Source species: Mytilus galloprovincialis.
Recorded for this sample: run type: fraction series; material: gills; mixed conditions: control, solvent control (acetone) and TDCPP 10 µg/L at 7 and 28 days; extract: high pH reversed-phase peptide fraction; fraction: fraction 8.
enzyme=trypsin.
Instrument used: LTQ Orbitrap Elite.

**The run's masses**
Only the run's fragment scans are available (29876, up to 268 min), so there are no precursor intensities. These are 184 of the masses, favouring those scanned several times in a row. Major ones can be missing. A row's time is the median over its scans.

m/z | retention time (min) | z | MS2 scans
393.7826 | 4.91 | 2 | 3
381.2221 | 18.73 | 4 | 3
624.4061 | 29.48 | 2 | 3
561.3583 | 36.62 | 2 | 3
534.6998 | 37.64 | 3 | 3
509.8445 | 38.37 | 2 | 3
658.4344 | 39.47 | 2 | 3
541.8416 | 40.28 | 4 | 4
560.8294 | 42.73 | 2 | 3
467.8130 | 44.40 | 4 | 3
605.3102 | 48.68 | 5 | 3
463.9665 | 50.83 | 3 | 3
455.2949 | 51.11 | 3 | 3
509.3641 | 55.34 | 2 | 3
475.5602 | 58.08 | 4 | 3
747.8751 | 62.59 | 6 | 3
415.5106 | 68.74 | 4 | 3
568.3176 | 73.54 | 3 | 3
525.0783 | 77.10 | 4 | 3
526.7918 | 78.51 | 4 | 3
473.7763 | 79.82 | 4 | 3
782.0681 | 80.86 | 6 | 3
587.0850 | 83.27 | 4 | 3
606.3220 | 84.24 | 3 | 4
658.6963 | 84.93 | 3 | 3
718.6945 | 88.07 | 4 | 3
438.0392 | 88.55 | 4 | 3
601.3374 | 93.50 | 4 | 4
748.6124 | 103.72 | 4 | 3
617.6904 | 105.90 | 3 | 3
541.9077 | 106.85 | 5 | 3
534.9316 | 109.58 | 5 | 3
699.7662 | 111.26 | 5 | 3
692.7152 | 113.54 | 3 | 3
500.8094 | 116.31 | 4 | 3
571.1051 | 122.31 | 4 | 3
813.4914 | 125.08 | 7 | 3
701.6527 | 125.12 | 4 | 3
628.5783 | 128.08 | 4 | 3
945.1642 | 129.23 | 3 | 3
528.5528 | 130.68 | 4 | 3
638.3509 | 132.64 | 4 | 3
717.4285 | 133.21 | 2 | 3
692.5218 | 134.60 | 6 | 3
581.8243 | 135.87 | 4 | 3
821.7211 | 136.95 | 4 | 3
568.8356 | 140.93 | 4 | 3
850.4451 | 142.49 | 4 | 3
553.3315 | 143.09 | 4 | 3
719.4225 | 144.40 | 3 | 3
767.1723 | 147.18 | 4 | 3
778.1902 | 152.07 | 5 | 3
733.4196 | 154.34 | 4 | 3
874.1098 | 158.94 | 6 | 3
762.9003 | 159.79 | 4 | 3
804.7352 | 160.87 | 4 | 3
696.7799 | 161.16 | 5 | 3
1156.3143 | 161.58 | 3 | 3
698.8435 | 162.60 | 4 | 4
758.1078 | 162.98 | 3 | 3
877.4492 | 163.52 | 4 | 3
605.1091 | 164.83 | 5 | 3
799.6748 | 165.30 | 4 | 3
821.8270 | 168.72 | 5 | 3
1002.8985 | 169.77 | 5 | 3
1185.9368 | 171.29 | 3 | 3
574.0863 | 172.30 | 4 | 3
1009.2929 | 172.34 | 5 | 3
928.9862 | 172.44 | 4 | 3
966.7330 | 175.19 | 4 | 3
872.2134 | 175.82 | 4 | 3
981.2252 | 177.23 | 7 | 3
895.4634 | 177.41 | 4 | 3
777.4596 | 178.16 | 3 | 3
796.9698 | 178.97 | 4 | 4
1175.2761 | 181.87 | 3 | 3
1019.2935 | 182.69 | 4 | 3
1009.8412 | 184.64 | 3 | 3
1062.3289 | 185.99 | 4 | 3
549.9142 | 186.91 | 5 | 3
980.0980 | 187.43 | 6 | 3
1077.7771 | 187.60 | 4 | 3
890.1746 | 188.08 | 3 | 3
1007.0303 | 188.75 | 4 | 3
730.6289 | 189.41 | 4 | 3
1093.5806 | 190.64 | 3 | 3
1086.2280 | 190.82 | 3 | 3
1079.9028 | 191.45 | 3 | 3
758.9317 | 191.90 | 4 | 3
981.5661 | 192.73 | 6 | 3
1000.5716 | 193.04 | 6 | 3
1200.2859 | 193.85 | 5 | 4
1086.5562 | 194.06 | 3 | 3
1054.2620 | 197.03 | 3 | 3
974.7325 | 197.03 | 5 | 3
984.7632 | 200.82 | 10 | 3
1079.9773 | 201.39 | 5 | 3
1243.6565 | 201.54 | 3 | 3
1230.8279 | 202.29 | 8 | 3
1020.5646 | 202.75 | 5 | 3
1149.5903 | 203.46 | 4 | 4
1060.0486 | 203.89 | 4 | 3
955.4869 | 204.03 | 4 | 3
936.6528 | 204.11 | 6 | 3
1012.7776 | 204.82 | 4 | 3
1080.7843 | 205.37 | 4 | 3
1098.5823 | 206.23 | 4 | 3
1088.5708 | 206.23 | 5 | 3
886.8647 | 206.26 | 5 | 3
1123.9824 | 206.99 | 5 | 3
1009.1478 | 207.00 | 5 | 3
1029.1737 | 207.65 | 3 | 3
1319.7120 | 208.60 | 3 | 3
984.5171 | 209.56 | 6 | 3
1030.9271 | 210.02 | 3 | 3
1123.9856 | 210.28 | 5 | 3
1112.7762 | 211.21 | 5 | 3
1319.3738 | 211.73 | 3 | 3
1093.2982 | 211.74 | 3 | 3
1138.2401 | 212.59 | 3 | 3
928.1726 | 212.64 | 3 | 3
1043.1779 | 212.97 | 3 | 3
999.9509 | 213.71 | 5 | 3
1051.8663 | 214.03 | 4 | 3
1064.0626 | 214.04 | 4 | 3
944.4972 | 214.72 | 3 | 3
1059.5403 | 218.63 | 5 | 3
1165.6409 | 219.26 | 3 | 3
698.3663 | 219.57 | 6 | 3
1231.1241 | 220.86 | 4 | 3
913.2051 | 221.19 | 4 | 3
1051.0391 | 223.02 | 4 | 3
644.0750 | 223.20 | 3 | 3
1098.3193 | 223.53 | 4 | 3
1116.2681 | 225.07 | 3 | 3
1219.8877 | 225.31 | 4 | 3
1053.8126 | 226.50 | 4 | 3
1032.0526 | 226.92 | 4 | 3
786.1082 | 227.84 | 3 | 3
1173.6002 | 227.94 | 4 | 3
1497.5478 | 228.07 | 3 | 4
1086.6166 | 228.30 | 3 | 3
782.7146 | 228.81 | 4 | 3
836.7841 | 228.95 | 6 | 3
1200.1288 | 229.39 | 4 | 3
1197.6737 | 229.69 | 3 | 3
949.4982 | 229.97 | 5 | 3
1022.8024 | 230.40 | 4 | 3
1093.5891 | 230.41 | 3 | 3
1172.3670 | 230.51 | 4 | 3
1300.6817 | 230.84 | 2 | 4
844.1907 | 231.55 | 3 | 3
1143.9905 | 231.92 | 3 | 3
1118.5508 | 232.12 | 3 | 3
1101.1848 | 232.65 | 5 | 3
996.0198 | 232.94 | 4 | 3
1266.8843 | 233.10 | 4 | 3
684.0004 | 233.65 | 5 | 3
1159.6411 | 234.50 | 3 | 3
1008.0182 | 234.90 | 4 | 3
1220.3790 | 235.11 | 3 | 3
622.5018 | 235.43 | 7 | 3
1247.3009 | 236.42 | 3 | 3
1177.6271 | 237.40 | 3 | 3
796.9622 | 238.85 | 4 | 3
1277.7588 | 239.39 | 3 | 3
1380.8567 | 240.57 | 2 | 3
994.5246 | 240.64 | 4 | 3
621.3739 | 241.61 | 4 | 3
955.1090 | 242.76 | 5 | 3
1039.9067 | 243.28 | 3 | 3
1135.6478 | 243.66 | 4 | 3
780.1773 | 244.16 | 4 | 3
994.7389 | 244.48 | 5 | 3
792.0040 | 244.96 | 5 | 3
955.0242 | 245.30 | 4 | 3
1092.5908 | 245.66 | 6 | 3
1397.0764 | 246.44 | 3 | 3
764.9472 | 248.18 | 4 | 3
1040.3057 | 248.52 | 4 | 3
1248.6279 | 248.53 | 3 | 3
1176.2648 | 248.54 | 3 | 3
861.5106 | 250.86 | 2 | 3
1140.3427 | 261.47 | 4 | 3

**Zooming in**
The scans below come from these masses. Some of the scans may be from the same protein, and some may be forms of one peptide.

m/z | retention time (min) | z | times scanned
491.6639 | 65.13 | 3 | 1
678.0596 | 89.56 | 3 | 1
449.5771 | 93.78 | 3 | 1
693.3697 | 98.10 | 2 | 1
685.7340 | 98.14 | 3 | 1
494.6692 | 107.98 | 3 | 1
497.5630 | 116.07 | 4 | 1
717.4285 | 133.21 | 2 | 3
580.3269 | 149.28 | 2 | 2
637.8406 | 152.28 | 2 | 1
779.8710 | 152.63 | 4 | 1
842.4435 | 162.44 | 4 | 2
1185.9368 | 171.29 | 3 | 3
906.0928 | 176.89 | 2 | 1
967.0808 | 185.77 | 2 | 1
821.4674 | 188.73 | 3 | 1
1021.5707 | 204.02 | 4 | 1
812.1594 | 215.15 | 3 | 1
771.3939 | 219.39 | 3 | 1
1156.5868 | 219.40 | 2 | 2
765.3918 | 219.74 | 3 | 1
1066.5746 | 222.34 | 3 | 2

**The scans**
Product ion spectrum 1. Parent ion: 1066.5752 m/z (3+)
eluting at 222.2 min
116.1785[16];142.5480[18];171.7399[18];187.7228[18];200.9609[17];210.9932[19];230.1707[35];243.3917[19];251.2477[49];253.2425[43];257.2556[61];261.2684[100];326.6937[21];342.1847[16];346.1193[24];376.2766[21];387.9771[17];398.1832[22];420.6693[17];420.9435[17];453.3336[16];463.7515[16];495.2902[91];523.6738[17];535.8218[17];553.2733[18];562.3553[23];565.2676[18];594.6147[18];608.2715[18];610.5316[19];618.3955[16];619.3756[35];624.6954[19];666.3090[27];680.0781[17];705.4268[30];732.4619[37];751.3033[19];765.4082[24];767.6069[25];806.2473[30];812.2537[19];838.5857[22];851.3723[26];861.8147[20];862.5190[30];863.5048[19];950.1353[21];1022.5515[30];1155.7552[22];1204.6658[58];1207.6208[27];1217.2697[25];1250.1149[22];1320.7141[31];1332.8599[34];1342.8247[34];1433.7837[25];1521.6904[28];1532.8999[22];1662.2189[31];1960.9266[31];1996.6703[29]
Match: (tmt)-HQPIGVC(cam)GQIIPWNYPLMMIGWK(tmt) picked at isotope +1 55%; else (tmt)-HQPIGVC(cam)GQ(deam)IIPWNYPLMMIGWK(tmt) 30%
Protein: Omega-crystallin (MGAL_10B070892, A0A8B6GTS1)
Matched peaks (first sequence):
* 376.2766 = y1
* 562.3553 = y2
* 619.3756 = y3
* 732.4619 = y4
* 863.5048 = y5
* 1204.6658 = y8
* 495.2902 = b2
* 705.4268 = b4
* 230.1707 = tag ion

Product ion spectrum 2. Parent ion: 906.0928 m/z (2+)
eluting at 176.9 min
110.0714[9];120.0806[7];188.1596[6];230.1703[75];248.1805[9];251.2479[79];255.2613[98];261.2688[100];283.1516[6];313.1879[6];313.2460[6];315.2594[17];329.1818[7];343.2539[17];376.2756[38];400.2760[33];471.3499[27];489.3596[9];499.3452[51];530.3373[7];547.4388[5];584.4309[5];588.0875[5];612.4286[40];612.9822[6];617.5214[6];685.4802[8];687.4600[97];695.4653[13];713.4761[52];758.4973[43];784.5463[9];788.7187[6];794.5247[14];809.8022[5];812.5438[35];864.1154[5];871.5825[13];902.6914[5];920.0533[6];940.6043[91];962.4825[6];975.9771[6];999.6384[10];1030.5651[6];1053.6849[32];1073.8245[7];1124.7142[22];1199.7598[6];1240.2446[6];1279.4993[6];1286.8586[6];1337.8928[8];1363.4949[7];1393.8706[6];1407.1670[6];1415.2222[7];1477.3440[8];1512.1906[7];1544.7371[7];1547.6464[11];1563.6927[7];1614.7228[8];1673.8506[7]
Match: (tmt)-LGVLTVQIAPTIK(tmt) 99%
Protein: Ig-like domain-containing protein (MGAL_10B033391, A0A8B6F4R8)
Matched peaks:
* 376.2756 = y1
* 489.3596 = y2
* 687.4600 = y4
* 758.4973 = y5
* 871.5825 = y6
* 999.6384 = y7
* 1199.7598 = y9
* 343.2539 = b1
* 400.2760 = b2
* 499.3452 = b3
* 612.4286 = b4
* 713.4761 = b5
* 812.5438 = b6
* 940.6043 = b7
* 1053.6849 = b8
* 1124.7142 = b9
* 695.4653 = b5-H2O
* 315.2594 = a1
* 471.3499 = a3
* 584.4309 = a4
* 685.4802 = a5
* 784.5463 = a6
* 313.1879 = QIA internal
* 329.1818 = TVQ internal
* 230.1703 = tag ion

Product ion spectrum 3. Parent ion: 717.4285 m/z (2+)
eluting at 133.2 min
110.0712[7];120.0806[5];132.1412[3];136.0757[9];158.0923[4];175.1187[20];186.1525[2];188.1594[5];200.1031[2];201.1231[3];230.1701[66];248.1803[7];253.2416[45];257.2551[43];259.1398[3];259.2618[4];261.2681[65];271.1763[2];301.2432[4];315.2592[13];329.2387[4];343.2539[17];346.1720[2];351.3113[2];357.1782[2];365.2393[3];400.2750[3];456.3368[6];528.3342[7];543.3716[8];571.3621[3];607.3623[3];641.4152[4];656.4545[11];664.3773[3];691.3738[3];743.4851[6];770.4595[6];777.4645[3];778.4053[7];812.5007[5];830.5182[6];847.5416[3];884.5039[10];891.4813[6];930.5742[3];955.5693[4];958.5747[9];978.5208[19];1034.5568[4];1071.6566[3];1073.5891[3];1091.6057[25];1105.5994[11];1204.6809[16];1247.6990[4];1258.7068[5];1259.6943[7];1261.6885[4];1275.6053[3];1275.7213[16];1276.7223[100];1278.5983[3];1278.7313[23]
Match: (tmt)-LISLSSQLSTR 99%
Protein: Nesprin-1 (MGAL_10B088968, A0A8B6F2T3)
Matched peaks:
* 175.1187 = y1
* 691.3738 = y6
* 778.4053 = y7
* 891.4813 = y8
* 978.5208 = y9
* 1091.6057 = y10
* 343.2539 = b1
* 456.3368 = b2
* 543.3716 = b3
* 656.4545 = b4
* 743.4851 = b5
* 830.5182 = b6
* 958.5747 = b7
* 1071.6566 = b8
* 158.0923 = y1-NH3
* 259.1398 = y2-NH3
* 346.1720 = y3-NH3
* 1073.5891 = y10-H2O
* 812.5007 = b6-H2O
* 315.2592 = a1
* 230.1701 = tag ion

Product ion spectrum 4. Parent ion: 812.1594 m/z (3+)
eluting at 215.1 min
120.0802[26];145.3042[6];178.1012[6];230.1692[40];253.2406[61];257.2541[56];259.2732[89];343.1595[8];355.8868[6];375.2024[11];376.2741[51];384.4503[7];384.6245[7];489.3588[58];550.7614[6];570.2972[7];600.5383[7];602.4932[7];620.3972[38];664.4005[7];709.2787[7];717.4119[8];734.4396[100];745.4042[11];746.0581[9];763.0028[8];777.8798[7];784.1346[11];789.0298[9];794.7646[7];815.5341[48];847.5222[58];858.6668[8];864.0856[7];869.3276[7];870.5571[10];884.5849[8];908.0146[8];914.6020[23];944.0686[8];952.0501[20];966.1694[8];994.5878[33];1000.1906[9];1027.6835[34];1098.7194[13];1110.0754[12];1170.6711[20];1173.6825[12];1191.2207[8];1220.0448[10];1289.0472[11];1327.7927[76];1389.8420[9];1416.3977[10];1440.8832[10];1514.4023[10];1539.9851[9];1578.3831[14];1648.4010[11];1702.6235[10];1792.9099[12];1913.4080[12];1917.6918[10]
Match: (tmt)-K(tmt)LDVLANDLFINMLK(tmt) 99%
Protein: fructose-bisphosphatase (MGAL_10B059174, A0A8B6FY69)
Matched peaks:
* 376.2741 = y1
* 489.3588 = y2
* 620.3972 = y3
* 734.4396 = y4
* 847.5222 = y5
* 994.5878 = y6
* 815.5341 = b3
* 914.6020 = b4
* 1027.6835 = b5
* 1098.7194 = b6
* 1327.7927 = b8
* 664.4005 = b8++
* 1440.8832 = b9
* 717.4119 = y4-NH3
* 343.1595 = NDL internal
* 375.2024 = FIN internal
* 120.0802 = imm. F
* 230.1692 = tag ion

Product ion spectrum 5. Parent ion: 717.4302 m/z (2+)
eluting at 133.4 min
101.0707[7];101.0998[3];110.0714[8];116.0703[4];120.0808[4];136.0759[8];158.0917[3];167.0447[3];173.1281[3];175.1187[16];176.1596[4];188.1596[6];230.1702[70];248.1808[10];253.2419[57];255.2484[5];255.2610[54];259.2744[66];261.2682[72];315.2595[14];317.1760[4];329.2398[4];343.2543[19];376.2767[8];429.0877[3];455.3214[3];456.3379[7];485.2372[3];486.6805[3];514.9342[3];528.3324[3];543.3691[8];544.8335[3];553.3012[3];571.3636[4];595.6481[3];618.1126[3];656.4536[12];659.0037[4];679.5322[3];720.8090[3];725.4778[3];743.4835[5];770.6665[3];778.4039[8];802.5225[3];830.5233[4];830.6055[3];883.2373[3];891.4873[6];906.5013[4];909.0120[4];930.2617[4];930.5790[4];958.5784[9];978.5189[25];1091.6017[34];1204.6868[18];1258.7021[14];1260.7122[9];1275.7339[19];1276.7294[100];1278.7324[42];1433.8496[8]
Same precursor as scan 3 and at about the same time. The peaks in common include scan 3's b5, b6, b7, y1, y7, y8, y9 and y10.
Match: (tmt)-LISLSSQLSTR 99%
Protein: Nesprin-1 (MGAL_10B088968, A0A8B6F2T3)
Matched peaks:
* 175.1187 = y1
* 778.4039 = y7
* 891.4873 = y8
* 978.5189 = y9
* 1091.6017 = y10
* 343.2543 = b1
* 456.3379 = b2
* 543.3691 = b3
* 656.4536 = b4
* 743.4835 = b5
* 830.5233 = b6
* 958.5784 = b7
* 158.0917 = y1-NH3
* 725.4778 = b5-H2O
* 315.2595 = a1
* 802.5225 = a6
* 930.5790 = a7
* 1433.8496 = prec
* 101.0707 = imm. Q
* 230.1702 = tag ion

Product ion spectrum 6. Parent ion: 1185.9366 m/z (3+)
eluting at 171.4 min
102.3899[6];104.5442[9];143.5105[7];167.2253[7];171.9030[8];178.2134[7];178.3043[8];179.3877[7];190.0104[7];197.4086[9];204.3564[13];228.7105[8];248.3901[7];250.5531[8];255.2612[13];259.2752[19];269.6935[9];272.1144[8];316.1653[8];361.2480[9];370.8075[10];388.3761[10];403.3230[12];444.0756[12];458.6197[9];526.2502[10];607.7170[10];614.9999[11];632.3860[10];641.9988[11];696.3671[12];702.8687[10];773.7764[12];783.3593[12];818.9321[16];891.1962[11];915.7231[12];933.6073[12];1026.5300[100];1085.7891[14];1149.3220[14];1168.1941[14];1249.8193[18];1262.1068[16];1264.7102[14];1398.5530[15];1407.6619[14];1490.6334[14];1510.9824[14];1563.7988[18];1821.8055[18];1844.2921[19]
Match: no peptide assigned

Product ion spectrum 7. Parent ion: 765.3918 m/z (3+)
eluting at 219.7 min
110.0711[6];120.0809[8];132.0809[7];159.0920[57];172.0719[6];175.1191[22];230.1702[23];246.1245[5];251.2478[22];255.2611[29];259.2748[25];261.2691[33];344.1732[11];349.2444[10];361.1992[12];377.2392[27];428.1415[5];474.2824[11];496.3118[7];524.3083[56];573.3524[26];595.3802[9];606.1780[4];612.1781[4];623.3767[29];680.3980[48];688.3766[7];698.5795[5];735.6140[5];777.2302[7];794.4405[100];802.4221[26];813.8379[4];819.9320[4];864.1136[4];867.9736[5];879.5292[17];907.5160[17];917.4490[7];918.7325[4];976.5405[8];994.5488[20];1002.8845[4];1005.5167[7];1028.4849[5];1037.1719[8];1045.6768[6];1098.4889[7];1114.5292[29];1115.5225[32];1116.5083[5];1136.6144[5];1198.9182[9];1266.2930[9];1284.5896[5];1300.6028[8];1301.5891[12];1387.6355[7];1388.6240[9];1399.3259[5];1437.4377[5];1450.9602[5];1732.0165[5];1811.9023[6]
Match: (tmt)-FFVGNLSWNT(-h2o)DNDVLWR 80%; else (tmt)-FFVGNLS(-h2o)WNTDNDVLWR 5%
Protein: RNA-binding protein Musashi (MGAL_10B036119, A0A8B6D2Y9)
Matched peaks (first sequence):
* 175.1191 = y1
* 361.1992 = y2
* 474.2824 = y3
* 573.3524 = y4
* 688.3766 = y5
* 802.4221 = y6
* 917.4490 = y7
* 1114.5292 = y9
* 1300.6028 = y10
* 1387.6355 = y11
* 377.2392 = b1
* 524.3083 = b2
* 623.3767 = b3
* 680.3980 = b4
* 794.4405 = b5
* 994.5488 = b7
* 344.1732 = y2-NH3
* 976.5405 = b7-H2O
* 349.2444 = a1
* 496.3118 = a2
* 595.3802 = a3
* 172.0719 = GN internal
* 428.1415 = T(-h2o)DND internal
* 120.0809 = imm. F
* 159.0920 = imm. W
* 230.1702 = tag ion

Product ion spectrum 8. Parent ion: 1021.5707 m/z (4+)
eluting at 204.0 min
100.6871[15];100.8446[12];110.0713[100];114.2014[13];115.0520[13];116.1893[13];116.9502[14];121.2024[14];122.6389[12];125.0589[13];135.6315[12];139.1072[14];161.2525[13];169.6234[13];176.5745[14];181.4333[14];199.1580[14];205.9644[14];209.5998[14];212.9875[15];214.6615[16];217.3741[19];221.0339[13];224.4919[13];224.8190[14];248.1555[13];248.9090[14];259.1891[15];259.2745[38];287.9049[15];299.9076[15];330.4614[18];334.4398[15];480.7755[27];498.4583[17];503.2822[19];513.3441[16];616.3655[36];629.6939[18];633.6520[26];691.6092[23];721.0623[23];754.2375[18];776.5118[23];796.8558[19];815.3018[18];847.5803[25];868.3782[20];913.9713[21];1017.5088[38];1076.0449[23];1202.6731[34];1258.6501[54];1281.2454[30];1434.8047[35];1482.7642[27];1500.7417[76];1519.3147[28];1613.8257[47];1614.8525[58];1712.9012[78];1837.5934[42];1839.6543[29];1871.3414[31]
Match: (tmt)-C(cam)IIPNELK(tmt)QPGLIDAHLVLNQLQC(cam)NGVLEGIR 60%
Protein: Myosin heavy chain (MHC, Q9U0S7), if the peptide is right
Matched peaks:
* 1017.5088 = y9
* 1258.6501 = y11
* 1500.7417 = y13
* 1613.8257 = y14
* 1712.9012 = y15
* 503.2822 = b2
* 616.3655 = b3
* 110.0713 = imm. H

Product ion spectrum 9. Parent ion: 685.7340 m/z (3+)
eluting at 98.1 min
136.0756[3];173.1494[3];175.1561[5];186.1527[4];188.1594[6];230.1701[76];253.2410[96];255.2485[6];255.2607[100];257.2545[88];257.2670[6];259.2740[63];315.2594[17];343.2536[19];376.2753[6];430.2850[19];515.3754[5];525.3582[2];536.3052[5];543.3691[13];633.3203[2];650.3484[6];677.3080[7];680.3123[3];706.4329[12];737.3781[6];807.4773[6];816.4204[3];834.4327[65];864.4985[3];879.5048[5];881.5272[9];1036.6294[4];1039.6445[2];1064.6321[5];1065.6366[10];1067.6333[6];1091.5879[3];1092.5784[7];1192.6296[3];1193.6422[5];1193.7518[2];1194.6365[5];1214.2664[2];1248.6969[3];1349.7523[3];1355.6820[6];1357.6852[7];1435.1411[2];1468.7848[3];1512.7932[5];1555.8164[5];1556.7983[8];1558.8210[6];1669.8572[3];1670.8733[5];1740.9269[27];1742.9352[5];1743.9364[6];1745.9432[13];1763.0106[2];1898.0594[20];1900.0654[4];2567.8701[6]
Match: (tmt)-ISIYTGK(tmt)PSNC(cam)K(tmt) 99%
Protein: Uncharacterized protein (MGAL_10B087351, A0A8B6F008)
Matched peaks:
* 376.2753 = y1
* 536.3052 = y2
* 650.3484 = y3
* 737.3781 = y4
* 834.4327 = y5
* 1349.7523 = y8
* 343.2536 = b1
* 430.2850 = b2
* 543.3691 = b3
* 706.4329 = b4
* 807.4773 = b5
* 864.4985 = b6
* 633.3203 = y3-NH3
* 816.4204 = y5-H2O
* 525.3582 = b3-H2O
* 315.2594 = a1
* 515.3754 = a3
* 136.0756 = imm. Y
* 230.1701 = tag ion

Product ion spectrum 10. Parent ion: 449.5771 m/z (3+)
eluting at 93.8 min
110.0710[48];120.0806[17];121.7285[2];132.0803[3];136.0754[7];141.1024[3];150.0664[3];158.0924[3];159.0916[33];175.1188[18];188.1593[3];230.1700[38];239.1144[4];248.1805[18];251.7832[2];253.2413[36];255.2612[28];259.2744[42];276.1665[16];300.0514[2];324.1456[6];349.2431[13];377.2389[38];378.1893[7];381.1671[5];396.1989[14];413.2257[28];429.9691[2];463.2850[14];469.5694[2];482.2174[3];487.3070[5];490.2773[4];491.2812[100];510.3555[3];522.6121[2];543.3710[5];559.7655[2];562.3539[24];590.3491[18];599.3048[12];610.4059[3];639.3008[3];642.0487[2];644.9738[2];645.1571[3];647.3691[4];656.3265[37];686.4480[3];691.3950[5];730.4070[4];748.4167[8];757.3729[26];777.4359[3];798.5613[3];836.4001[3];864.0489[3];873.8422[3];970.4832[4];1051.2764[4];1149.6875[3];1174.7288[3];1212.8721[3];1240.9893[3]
Match: (tmt)-FNVTGWHTR 99%
Protein: Uncharacterized protein (MGAL_10B087351, A0A8B6F008)
Matched peaks:
* 175.1188 = y1
* 276.1665 = y2
* 413.2257 = y3
* 599.3048 = y4
* 656.3265 = y5
* 757.3729 = y6
* 970.4832 = y8
* 377.2389 = b1
* 491.2812 = b2
* 590.3491 = b3
* 691.3950 = b4
* 748.4167 = b5
* 158.0924 = y1-NH3
* 396.1989 = y3-NH3
* 639.3008 = y5-NH3
* 730.4070 = b5-H2O
* 349.2431 = a1
* 463.2850 = a2
* 562.3539 = a3
* 239.1144 = HT internal
* 324.1456 = WH internal
* 381.1671 = GWH internal
* 482.2174 = TGWH internal
* 110.0710 = imm. H
* 120.0806 = imm. F
* 159.0916 = imm. W
* 230.1700 = tag ion

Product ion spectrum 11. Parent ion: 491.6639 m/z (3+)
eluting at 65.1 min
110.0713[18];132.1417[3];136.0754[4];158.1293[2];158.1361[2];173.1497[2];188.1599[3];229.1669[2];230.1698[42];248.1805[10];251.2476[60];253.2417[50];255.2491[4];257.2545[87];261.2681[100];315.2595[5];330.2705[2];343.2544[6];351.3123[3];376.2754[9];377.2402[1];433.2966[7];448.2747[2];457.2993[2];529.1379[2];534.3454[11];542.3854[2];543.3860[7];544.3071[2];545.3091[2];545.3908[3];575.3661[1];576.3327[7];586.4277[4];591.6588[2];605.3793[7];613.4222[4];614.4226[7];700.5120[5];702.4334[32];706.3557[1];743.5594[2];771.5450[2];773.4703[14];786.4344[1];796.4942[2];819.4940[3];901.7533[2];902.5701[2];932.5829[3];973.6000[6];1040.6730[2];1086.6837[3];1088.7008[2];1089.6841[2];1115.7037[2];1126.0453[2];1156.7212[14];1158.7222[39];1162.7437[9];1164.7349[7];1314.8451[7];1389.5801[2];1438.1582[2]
Match: (tmt)-IK(tmt)APATGK(tmt) 99%
Protein: protein-glutamine gamma-glutamyltransferase (MGAL_10B019005, A0A8B6HHP6)
Matched peaks:
* 376.2754 = y1
* 433.2966 = y2
* 534.3454 = y3
* 605.3793 = y4
* 702.4334 = y5
* 773.4703 = y6
* 343.2544 = b1
* 700.5120 = b2
* 771.5450 = b3
* 315.2595 = a1
* 743.5594 = a3
* 230.1698 = tag ion

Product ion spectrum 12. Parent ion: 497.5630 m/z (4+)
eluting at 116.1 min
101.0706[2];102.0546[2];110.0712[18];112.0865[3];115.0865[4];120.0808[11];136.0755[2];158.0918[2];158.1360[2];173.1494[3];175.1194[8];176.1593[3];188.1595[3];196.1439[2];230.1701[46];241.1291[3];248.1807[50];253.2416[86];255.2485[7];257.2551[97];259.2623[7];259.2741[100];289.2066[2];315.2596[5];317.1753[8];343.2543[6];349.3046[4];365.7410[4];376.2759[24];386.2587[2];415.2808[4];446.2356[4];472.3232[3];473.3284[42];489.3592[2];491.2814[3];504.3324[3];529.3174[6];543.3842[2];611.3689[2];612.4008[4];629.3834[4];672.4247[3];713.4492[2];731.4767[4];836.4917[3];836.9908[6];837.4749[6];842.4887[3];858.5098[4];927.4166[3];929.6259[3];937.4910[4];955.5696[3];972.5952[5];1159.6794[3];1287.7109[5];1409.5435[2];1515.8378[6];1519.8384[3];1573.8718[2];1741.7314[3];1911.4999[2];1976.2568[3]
Match: (tmt)-IK(tmt)EWLETRPK(tmt) 98%
Protein: Prostaglandin-H2 D-isomerase / glutathione transferase (MGAL_10B028789, A0A8B6DM93)
Matched peaks:
* 376.2759 = y1
* 473.3284 = y2
* 365.7410 = y4++
* 972.5952 = y6
* 343.2543 = b1
* 415.2808 = b3++
* 629.3834 = b6++
* 612.4008 = y3-NH3
* 713.4492 = y4-NH3
* 842.4887 = y5-NH3
* 955.5696 = y6-NH3
* 315.2596 = a1
* 102.0546 = imm. E
* 112.0865 = imm. R-NH3
* 230.1701 = tag ion

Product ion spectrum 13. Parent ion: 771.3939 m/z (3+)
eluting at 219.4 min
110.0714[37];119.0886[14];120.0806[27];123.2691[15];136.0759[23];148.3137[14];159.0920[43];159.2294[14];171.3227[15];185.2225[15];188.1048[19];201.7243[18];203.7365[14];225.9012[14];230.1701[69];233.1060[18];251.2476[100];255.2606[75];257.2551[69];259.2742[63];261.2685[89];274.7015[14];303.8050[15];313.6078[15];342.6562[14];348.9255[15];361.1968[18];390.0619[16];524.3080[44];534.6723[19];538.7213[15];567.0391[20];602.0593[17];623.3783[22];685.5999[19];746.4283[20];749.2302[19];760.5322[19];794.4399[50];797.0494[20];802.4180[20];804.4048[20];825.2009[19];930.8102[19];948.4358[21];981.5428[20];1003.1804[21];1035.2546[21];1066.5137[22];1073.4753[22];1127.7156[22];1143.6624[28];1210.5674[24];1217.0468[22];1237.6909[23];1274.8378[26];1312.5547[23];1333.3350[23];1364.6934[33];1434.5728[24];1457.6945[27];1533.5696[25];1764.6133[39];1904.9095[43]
Match: (tmt)-FFVGNLSWNTDNDVLWR 90%
Protein: RNA-binding protein Musashi (MGAL_10B036119, A0A8B6D2Y9)
Matched peaks:
* 361.1968 = y2
* 802.4180 = y6
* 524.3080 = b2
* 623.3783 = b3
* 794.4399 = b5
* 120.0806 = imm. F
* 159.0920 = imm. W
* 230.1701 = tag ion

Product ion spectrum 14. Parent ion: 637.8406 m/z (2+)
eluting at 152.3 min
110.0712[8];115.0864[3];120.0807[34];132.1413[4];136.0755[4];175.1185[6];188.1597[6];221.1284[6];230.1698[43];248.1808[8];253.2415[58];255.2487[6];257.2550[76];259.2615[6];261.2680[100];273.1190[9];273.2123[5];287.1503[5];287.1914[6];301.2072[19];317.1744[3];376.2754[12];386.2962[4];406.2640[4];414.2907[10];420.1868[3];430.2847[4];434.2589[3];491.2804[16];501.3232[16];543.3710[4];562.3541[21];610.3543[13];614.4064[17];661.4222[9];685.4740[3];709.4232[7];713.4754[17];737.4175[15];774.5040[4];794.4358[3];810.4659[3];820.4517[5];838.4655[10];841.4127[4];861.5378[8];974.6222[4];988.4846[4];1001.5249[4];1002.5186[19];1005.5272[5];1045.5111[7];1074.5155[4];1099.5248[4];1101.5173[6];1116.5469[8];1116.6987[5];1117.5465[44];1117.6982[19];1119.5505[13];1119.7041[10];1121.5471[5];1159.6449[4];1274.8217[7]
Match: (tmt)-GFGFVTFRD 75%
Protein: RNA-binding protein Musashi (MGAL_10B036119, A0A8B6D2Y9), if the peptide is right
Matched peaks:
* 841.4127 = y7
* 988.4846 = y8
* 287.1914 = b1
* 434.2589 = b2
* 491.2804 = b3
* 737.4175 = b5
* 838.4655 = b6
* 273.1190 = y2-NH3
* 420.1868 = y3-NH3
* 820.4517 = b6-H2O
* 406.2640 = a2
* 709.4232 = a5
* 810.4659 = a6
* 120.0807 = imm. F
* 230.1698 = tag ion

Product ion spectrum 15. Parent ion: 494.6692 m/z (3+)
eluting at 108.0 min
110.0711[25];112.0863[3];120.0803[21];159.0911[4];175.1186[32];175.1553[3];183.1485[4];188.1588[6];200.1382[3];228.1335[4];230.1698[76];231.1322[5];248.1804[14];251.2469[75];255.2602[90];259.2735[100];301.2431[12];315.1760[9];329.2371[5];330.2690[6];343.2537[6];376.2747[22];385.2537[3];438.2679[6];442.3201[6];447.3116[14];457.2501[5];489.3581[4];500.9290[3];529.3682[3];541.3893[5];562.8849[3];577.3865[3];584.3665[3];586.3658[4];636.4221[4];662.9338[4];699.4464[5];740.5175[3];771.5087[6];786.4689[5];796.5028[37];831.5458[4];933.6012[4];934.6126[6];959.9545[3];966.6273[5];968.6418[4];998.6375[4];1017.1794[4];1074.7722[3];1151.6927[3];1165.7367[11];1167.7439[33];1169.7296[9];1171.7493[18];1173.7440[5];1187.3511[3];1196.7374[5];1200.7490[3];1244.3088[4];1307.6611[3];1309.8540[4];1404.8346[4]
Match: (tmt)-VK(tmt)PLLNIAR 90%
Protein: Myosin heavy chain (MHC, Q9U0S7)
Matched peaks:
* 175.1186 = y1
* 586.3658 = y5
* 699.4464 = y6
* 796.5028 = y7
* 577.3865 = y8++
* 329.2371 = b1
* 301.2431 = a1
* 112.0863 = imm. R-NH3
* 230.1698 = tag ion

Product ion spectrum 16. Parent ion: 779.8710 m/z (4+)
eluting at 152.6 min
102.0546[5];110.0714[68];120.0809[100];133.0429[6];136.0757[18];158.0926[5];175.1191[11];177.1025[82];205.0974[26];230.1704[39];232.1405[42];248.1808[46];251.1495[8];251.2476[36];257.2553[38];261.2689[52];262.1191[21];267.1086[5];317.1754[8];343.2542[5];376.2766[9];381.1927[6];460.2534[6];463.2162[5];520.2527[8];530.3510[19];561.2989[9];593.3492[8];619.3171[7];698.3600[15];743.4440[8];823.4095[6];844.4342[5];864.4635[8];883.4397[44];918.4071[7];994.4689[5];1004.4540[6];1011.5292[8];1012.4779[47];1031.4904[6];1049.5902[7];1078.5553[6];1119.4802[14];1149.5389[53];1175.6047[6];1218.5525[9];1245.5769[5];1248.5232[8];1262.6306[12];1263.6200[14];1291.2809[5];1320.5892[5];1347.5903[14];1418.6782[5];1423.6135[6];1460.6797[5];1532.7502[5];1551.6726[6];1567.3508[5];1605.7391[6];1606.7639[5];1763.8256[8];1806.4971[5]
Match: GFGFVTFRDPQC(cam)VDEVLHEGQHTIDGR 90%
Protein: RNA-binding protein Musashi (MGAL_10B036119, A0A8B6D2Y9)
Matched peaks:
* 175.1191 = y1
* 232.1405 = y2
* 460.2534 = y4
* 561.2989 = y5
* 698.3600 = y6
* 883.4397 = y8
* 1012.4779 = y9
* 1149.5389 = y10
* 1262.6306 = y11
* 205.0974 = b2
* 262.1191 = b3
* 158.0926 = y1-NH3
* 994.4689 = y9-H2O
* 1320.5892 = b23-NH3++
* 177.1025 = a2
* 251.1495 = LH internal
* 267.1086 = HE internal
* 520.2527 = TFRD internal
* 102.0546 = imm. E
* 110.0714 = imm. H
* 120.0809 = imm. F
* 133.0429 = imm. C(cam)

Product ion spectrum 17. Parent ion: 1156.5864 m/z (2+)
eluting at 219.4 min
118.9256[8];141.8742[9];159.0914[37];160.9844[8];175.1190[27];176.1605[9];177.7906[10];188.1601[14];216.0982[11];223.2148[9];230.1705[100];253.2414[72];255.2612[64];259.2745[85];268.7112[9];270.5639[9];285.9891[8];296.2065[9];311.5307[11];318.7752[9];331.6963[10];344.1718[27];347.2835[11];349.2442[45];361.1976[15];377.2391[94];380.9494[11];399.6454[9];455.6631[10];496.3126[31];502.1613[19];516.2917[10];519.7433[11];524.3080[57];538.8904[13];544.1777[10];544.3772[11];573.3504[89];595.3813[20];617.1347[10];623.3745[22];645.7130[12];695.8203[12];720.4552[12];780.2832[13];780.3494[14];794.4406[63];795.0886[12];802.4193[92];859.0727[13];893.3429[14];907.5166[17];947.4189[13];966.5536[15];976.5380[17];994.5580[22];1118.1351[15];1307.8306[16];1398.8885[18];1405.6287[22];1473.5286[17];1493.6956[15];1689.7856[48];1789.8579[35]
The same neutral mass as scan 13, in a different charge state and at about the same time. Recurring here: that scan's b2, b3, b5, y2 and y6.
Match: (tmt)-FFVGNLSWNTDNDVLWR 99%
Protein: RNA-binding protein Musashi (MGAL_10B036119, A0A8B6D2Y9)
Matched peaks:
* 175.1190 = y1
* 361.1976 = y2
* 573.3504 = y4
* 802.4193 = y6
* 1689.7856 = y14
* 377.2391 = b1
* 524.3080 = b2
* 623.3745 = b3
* 794.4406 = b5
* 907.5166 = b6
* 994.5580 = b7
* 344.1718 = y2-NH3
* 976.5380 = b7-H2O
* 349.2442 = a1
* 496.3126 = a2
* 595.3813 = a3
* 966.5536 = a7
* 216.0982 = NT internal
* 159.0914 = imm. W
* 230.1705 = tag ion

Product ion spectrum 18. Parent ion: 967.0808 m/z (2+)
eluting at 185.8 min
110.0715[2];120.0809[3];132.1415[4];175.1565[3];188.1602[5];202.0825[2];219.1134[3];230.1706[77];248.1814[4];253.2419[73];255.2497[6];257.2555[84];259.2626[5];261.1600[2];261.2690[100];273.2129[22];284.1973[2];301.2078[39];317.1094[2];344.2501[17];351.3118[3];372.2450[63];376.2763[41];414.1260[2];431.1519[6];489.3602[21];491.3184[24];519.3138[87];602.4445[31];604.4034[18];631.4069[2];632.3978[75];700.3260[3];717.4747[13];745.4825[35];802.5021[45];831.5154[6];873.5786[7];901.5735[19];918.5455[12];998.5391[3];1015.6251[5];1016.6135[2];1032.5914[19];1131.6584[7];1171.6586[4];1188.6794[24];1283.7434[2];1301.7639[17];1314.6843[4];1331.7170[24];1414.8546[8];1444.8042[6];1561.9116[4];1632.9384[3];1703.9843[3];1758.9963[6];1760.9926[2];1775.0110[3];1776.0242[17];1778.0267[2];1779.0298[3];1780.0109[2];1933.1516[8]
Match: (tmt)-AAFLLGVNSNDLLK(tmt) 99%
Protein: Myosin heavy chain (MHC, Q9U0S7)
Matched peaks:
* 376.2763 = y1
* 489.3602 = y2
* 602.4445 = y3
* 717.4747 = y4
* 831.5154 = y5
* 918.5455 = y6
* 1032.5914 = y7
* 1131.6584 = y8
* 1188.6794 = y9
* 1301.7639 = y10
* 1414.8546 = y11
* 1561.9116 = y12
* 301.2078 = b1
* 372.2450 = b2
* 519.3138 = b3
* 632.3978 = b4
* 745.4825 = b5
* 802.5021 = b6
* 901.5735 = b7
* 1331.7170 = b11
* 1444.8042 = b12
* 1171.6586 = y9-NH3
* 1283.7434 = y10-H2O
* 1314.6843 = b11-NH3
* 273.2129 = a1
* 344.2501 = a2
* 491.3184 = a3
* 604.4034 = a4
* 873.5786 = a7
* 1933.1516 = prec
* 202.0825 = NS internal
* 219.1134 = AF internal
* 261.1600 = FL internal
* 284.1973 = LLG internal
* 317.1094 = SND internal
* 431.1519 = NSND internal
* 120.0809 = imm. F
* 230.1706 = tag ion

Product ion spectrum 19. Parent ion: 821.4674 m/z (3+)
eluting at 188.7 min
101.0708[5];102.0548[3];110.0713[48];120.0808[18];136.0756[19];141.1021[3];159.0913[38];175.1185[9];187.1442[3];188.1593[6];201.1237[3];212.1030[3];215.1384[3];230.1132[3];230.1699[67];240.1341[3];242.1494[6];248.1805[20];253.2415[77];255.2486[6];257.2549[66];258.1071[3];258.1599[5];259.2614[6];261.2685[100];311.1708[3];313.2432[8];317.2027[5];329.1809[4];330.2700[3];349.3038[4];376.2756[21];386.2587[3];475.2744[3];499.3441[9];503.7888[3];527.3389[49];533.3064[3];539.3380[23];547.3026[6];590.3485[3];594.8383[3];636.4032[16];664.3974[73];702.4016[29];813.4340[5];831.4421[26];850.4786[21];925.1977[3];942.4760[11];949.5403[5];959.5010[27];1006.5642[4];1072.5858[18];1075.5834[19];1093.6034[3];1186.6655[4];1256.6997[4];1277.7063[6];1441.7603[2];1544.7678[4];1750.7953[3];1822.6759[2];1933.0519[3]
Match: (tmt)-SPLHWVGSIAILQEYYK(tmt) 99%
Protein: protein-glutamine gamma-glutamyltransferase (MGAL_10B019005, A0A8B6HHP6)
Matched peaks:
* 376.2756 = y1
* 539.3380 = y2
* 702.4016 = y3
* 831.4421 = y4
* 959.5010 = y5
* 1072.5858 = y6
* 1256.6997 = y8
* 317.2027 = b1
* 527.3389 = b3
* 664.3974 = b4
* 850.4786 = b5
* 949.5403 = b6
* 475.2744 = b6++
* 1006.5642 = b7
* 503.7888 = b7++
* 1093.6034 = b8
* 547.3026 = b8++
* 1277.7063 = b10
* 813.4340 = y4-H2O
* 942.4760 = y5-NH3
* 1075.5834 = b8-H2O
* 594.8383 = b9-H2O++
* 386.2587 = a2
* 499.3441 = a3
* 636.4032 = a4
* 201.1237 = SI internal
* 230.1132 = QE-CO internal
* 242.1494 = LQ internal
* 258.1071 = QE internal
* 329.1809 = GSIA internal
* 101.0708 = imm. Q
* 102.0548 = imm. E
* 110.0713 = imm. H
* 136.0756 = imm. Y
* 159.0913 = imm. W
* 230.1699 = tag ion

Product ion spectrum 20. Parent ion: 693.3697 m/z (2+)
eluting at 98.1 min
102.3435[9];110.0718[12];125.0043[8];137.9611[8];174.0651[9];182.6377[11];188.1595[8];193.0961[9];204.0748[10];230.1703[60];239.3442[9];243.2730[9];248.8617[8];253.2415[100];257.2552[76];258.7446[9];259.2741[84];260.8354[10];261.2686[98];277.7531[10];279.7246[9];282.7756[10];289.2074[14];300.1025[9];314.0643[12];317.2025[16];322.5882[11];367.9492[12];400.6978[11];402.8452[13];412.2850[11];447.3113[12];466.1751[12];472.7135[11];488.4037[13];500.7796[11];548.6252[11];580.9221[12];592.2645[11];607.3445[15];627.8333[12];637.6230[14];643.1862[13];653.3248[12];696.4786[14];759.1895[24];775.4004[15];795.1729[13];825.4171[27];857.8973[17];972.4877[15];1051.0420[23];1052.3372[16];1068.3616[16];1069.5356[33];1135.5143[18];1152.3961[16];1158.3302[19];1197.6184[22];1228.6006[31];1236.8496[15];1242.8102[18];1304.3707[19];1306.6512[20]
Match: (tmt)-SPFMSC(cam)AK(tmt) 90%
Protein: Zonadhesin (MGAL_10B036615, A0A8B6D481)
Matched peaks:
* 447.3113 = y2
* 607.3445 = y3
* 825.4171 = y5
* 972.4877 = y6
* 1069.5356 = y7
* 317.2025 = b1
* 289.2074 = a1
* 230.1703 = tag ion

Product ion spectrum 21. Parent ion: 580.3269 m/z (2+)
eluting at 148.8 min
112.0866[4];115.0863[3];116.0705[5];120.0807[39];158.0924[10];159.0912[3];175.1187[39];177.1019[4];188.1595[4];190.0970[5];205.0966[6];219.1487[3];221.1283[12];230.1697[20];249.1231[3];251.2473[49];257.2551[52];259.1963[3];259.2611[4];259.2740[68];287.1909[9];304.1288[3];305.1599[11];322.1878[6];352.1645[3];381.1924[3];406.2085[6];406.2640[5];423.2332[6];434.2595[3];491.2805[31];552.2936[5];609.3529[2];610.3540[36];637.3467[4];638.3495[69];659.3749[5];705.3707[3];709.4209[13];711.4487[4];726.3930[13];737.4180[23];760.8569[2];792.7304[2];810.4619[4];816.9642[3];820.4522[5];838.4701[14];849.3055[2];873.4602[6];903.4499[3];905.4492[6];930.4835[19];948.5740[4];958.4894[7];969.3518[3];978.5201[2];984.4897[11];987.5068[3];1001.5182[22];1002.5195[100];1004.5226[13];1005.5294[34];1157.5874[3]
Match: (tmt)-GFGFVTFR 99%
Protein: RNA-binding protein Musashi (MGAL_10B036119, A0A8B6D2Y9)
Matched peaks:
* 175.1187 = y1
* 322.1878 = y2
* 423.2332 = y3
* 726.3930 = y6
* 873.4602 = y7
* 287.1909 = b1
* 434.2595 = b2
* 491.2805 = b3
* 638.3495 = b4
* 737.4180 = b5
* 838.4701 = b6
* 158.0924 = y1-NH3
* 305.1599 = y2-NH3
* 406.2085 = y3-NH3
* 820.4522 = b6-H2O
* 259.1963 = a1
* 406.2640 = a2
* 610.3540 = a4
* 709.4209 = a5
* 352.1645 = FGF internal
* 112.0866 = imm. R-NH3
* 120.0807 = imm. F
* 230.1697 = tag ion

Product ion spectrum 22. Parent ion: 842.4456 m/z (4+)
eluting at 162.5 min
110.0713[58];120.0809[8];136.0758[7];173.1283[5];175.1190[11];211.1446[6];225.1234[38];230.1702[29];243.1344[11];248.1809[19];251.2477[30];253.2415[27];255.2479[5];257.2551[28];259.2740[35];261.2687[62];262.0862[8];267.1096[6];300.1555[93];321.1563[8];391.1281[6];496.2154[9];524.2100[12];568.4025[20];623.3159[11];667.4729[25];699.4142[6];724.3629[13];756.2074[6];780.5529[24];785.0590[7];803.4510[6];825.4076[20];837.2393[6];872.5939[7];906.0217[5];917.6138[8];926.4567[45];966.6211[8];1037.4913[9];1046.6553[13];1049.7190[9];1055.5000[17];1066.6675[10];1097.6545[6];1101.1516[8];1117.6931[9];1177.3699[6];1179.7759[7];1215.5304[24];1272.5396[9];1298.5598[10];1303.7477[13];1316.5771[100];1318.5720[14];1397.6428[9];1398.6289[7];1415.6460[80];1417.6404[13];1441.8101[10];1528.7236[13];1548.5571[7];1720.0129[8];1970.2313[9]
Match: (ac)-SIGVPIK(tmt)VLHEAEGHIVTC(cam)ETTTGEVYR 90%
Protein: Small nuclear ribonucleoprotein Sm D3 (MGAL_10B063693, A0A8B6HEZ7)
Matched peaks:
* 175.1190 = y1
* 623.3159 = y5
* 724.3629 = y6
* 825.4076 = y7
* 926.4567 = y8
* 1055.5000 = y9
* 1215.5304 = y10
* 1316.5771 = y11
* 1415.6460 = y12
* 1528.7236 = y13
* 243.1344 = b2
* 300.1555 = b3
* 966.6211 = b7
* 321.1563 = y2-NH3
* 1037.4913 = y9-H2O
* 1298.5598 = y11-H2O
* 1397.6428 = y12-H2O
* 1398.6289 = y12-NH3
* 225.1234 = b2-H2O
* 211.1446 = PI internal
* 262.0862 = TC(cam) internal
* 267.1096 = HE internal
* 391.1281 = TC(cam)E internal
* 568.4025 = PIK(tmt) internal
* 667.4729 = VPIK(tmt) internal
* 780.5529 = PIK(tmt)VL internal
* 917.6138 = PIK(tmt)VLH internal
* 110.0713 = imm. H
* 136.0758 = imm. Y
* 230.1702 = tag ion

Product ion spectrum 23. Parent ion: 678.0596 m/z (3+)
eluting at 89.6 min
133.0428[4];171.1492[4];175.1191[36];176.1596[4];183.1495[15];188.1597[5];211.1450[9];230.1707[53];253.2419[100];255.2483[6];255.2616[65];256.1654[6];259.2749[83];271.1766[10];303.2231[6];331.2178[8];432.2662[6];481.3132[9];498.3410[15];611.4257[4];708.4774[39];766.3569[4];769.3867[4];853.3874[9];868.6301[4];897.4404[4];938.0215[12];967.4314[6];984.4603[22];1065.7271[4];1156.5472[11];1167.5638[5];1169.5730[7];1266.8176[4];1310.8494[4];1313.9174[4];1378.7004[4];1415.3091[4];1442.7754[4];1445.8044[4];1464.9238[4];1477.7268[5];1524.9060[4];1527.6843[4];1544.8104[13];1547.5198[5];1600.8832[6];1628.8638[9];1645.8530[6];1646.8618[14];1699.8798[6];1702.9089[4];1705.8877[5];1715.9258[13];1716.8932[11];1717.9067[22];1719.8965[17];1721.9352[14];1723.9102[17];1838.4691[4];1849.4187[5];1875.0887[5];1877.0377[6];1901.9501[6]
Match: (tmt)-TTSC(cam)SSNK(tmt)PLPIIR 99%
Protein: Zonadhesin (MGAL_10B036615, A0A8B6D481)
Matched peaks:
* 175.1191 = y1
* 498.3410 = y4
* 611.4257 = y5
* 708.4774 = y6
* 1065.7271 = y7
* 1266.8176 = y9
* 1600.8832 = y12
* 331.2178 = b1
* 432.2662 = b2
* 766.3569 = b5
* 853.3874 = b6
* 967.4314 = b7
* 271.1766 = y2-NH3
* 481.3132 = y4-NH3
* 303.2231 = a1
* 133.0428 = imm. C(cam)
* 230.1707 = tag ion

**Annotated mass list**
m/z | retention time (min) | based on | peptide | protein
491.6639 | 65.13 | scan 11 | (tmt)-IK(tmt)APATGK(tmt) | protein-glutamine gamma-glutamyltransferase (A0A8B6HHP6)
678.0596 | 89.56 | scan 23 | (tmt)-TTSC(cam)SSNK(tmt)PLPIIR | Zonadhesin (A0A8B6D481)
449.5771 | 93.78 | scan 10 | (tmt)-FNVTGWHTR | Uncharacterized protein (A0A8B6F008)
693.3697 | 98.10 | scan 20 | (tmt)-SPFMSC(cam)AK(tmt) | Zonadhesin (A0A8B6D481)
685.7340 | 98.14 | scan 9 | (tmt)-ISIYTGK(tmt)PSNC(cam)K(tmt) | Uncharacterized protein (A0A8B6F008)
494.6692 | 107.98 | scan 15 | (tmt)-VK(tmt)PLLNIAR | MHC
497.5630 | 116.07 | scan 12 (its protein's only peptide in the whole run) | (tmt)-IK(tmt)EWLETRPK(tmt) | Prostaglandin-H2 D-isomerase / glutathione transferase (A0A8B6DM93) (rests on one peptide)
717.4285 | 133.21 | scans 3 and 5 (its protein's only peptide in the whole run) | (tmt)-LISLSSQLSTR | Nesprin-1 (A0A8B6F2T3) (rests on one peptide)
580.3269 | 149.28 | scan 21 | (tmt)-GFGFVTFR | RNA-binding protein Musashi (A0A8B6D2Y9)
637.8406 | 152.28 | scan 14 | (tmt)-GFGFVTFRD (uncertain) | RNA-binding protein Musashi (A0A8B6D2Y9), if the peptide is right
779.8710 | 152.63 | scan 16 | GFGFVTFRDPQC(cam)VDEVLHEGQHTIDGR | RNA-binding protein Musashi (A0A8B6D2Y9)
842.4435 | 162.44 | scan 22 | (ac)-SIGVPIK(tmt)VLHEAEGHIVTC(cam)ETTTGEVYR | Small nuclear ribonucleoprotein Sm D3 (A0A8B6HEZ7)
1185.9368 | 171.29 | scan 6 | not assigned | -
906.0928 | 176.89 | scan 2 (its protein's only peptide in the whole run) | (tmt)-LGVLTVQIAPTIK(tmt) | Ig-like domain-containing protein (A0A8B6F4R8) (rests on one peptide)
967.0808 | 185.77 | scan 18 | (tmt)-AAFLLGVNSNDLLK(tmt) | MHC
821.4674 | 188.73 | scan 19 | (tmt)-SPLHWVGSIAILQEYYK(tmt) | protein-glutamine gamma-glutamyltransferase (A0A8B6HHP6)
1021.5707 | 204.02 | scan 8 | (tmt)-C(cam)IIPNELK(tmt)QPGLIDAHLVLNQLQC(cam)NGVLEGIR (uncertain) | MHC, if the peptide is right
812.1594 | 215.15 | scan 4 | (tmt)-K(tmt)LDVLANDLFINMLK(tmt) | fructose-bisphosphatase (A0A8B6FY69)
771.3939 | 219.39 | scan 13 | (tmt)-FFVGNLSWNTDNDVLWR | RNA-binding protein Musashi (A0A8B6D2Y9)
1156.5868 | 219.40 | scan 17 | (tmt)-FFVGNLSWNTDNDVLWR | RNA-binding protein Musashi (A0A8B6D2Y9)
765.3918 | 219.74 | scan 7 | (tmt)-FFVGNLSWNT(-h2o)DNDVLWR (site uncertain) | RNA-binding protein Musashi (A0A8B6D2Y9)
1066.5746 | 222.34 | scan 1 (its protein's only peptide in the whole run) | (tmt)-HQPIGVC(cam)GQIIPWNYPLMMIGWK(tmt) picked at isotope +1 (uncertain) | Omega-crystallin (A0A8B6GTS1) (rests on one peptide)

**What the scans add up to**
- Scans 7, 13, 16, 17 and 21: 3 peptides of RNA-binding protein Musashi (MGAL_10B036119, A0A8B6D2Y9). These scans cover residues 10-26 and 50-76 of its 88 residues. Scan 14 may belong here too.
- Scans 9 and 10: 2 peptides of Uncharacterized protein (MGAL_10B087351, A0A8B6F008). These scans cover residues 232-243 and 354-362 of its 403 residues.
- Scans 11 and 19: 2 peptides of protein-glutamine gamma-glutamyltransferase (MGAL_10B019005, A0A8B6HHP6). These scans cover residues 318-334 and 675-682 of its 768 residues.
- Scans 15 and 18: 2 peptides of Myosin heavy chain (MHC, Q9U0S7). These scans cover residues 151-164 and 600-608 of its 1705 residues. Scan 8 may belong here too.
- Scans 20 and 23: 2 peptides of Zonadhesin (MGAL_10B036615, A0A8B6D481). These scans cover residues 1133-1146 and 1438-1445 of its 2485 residues.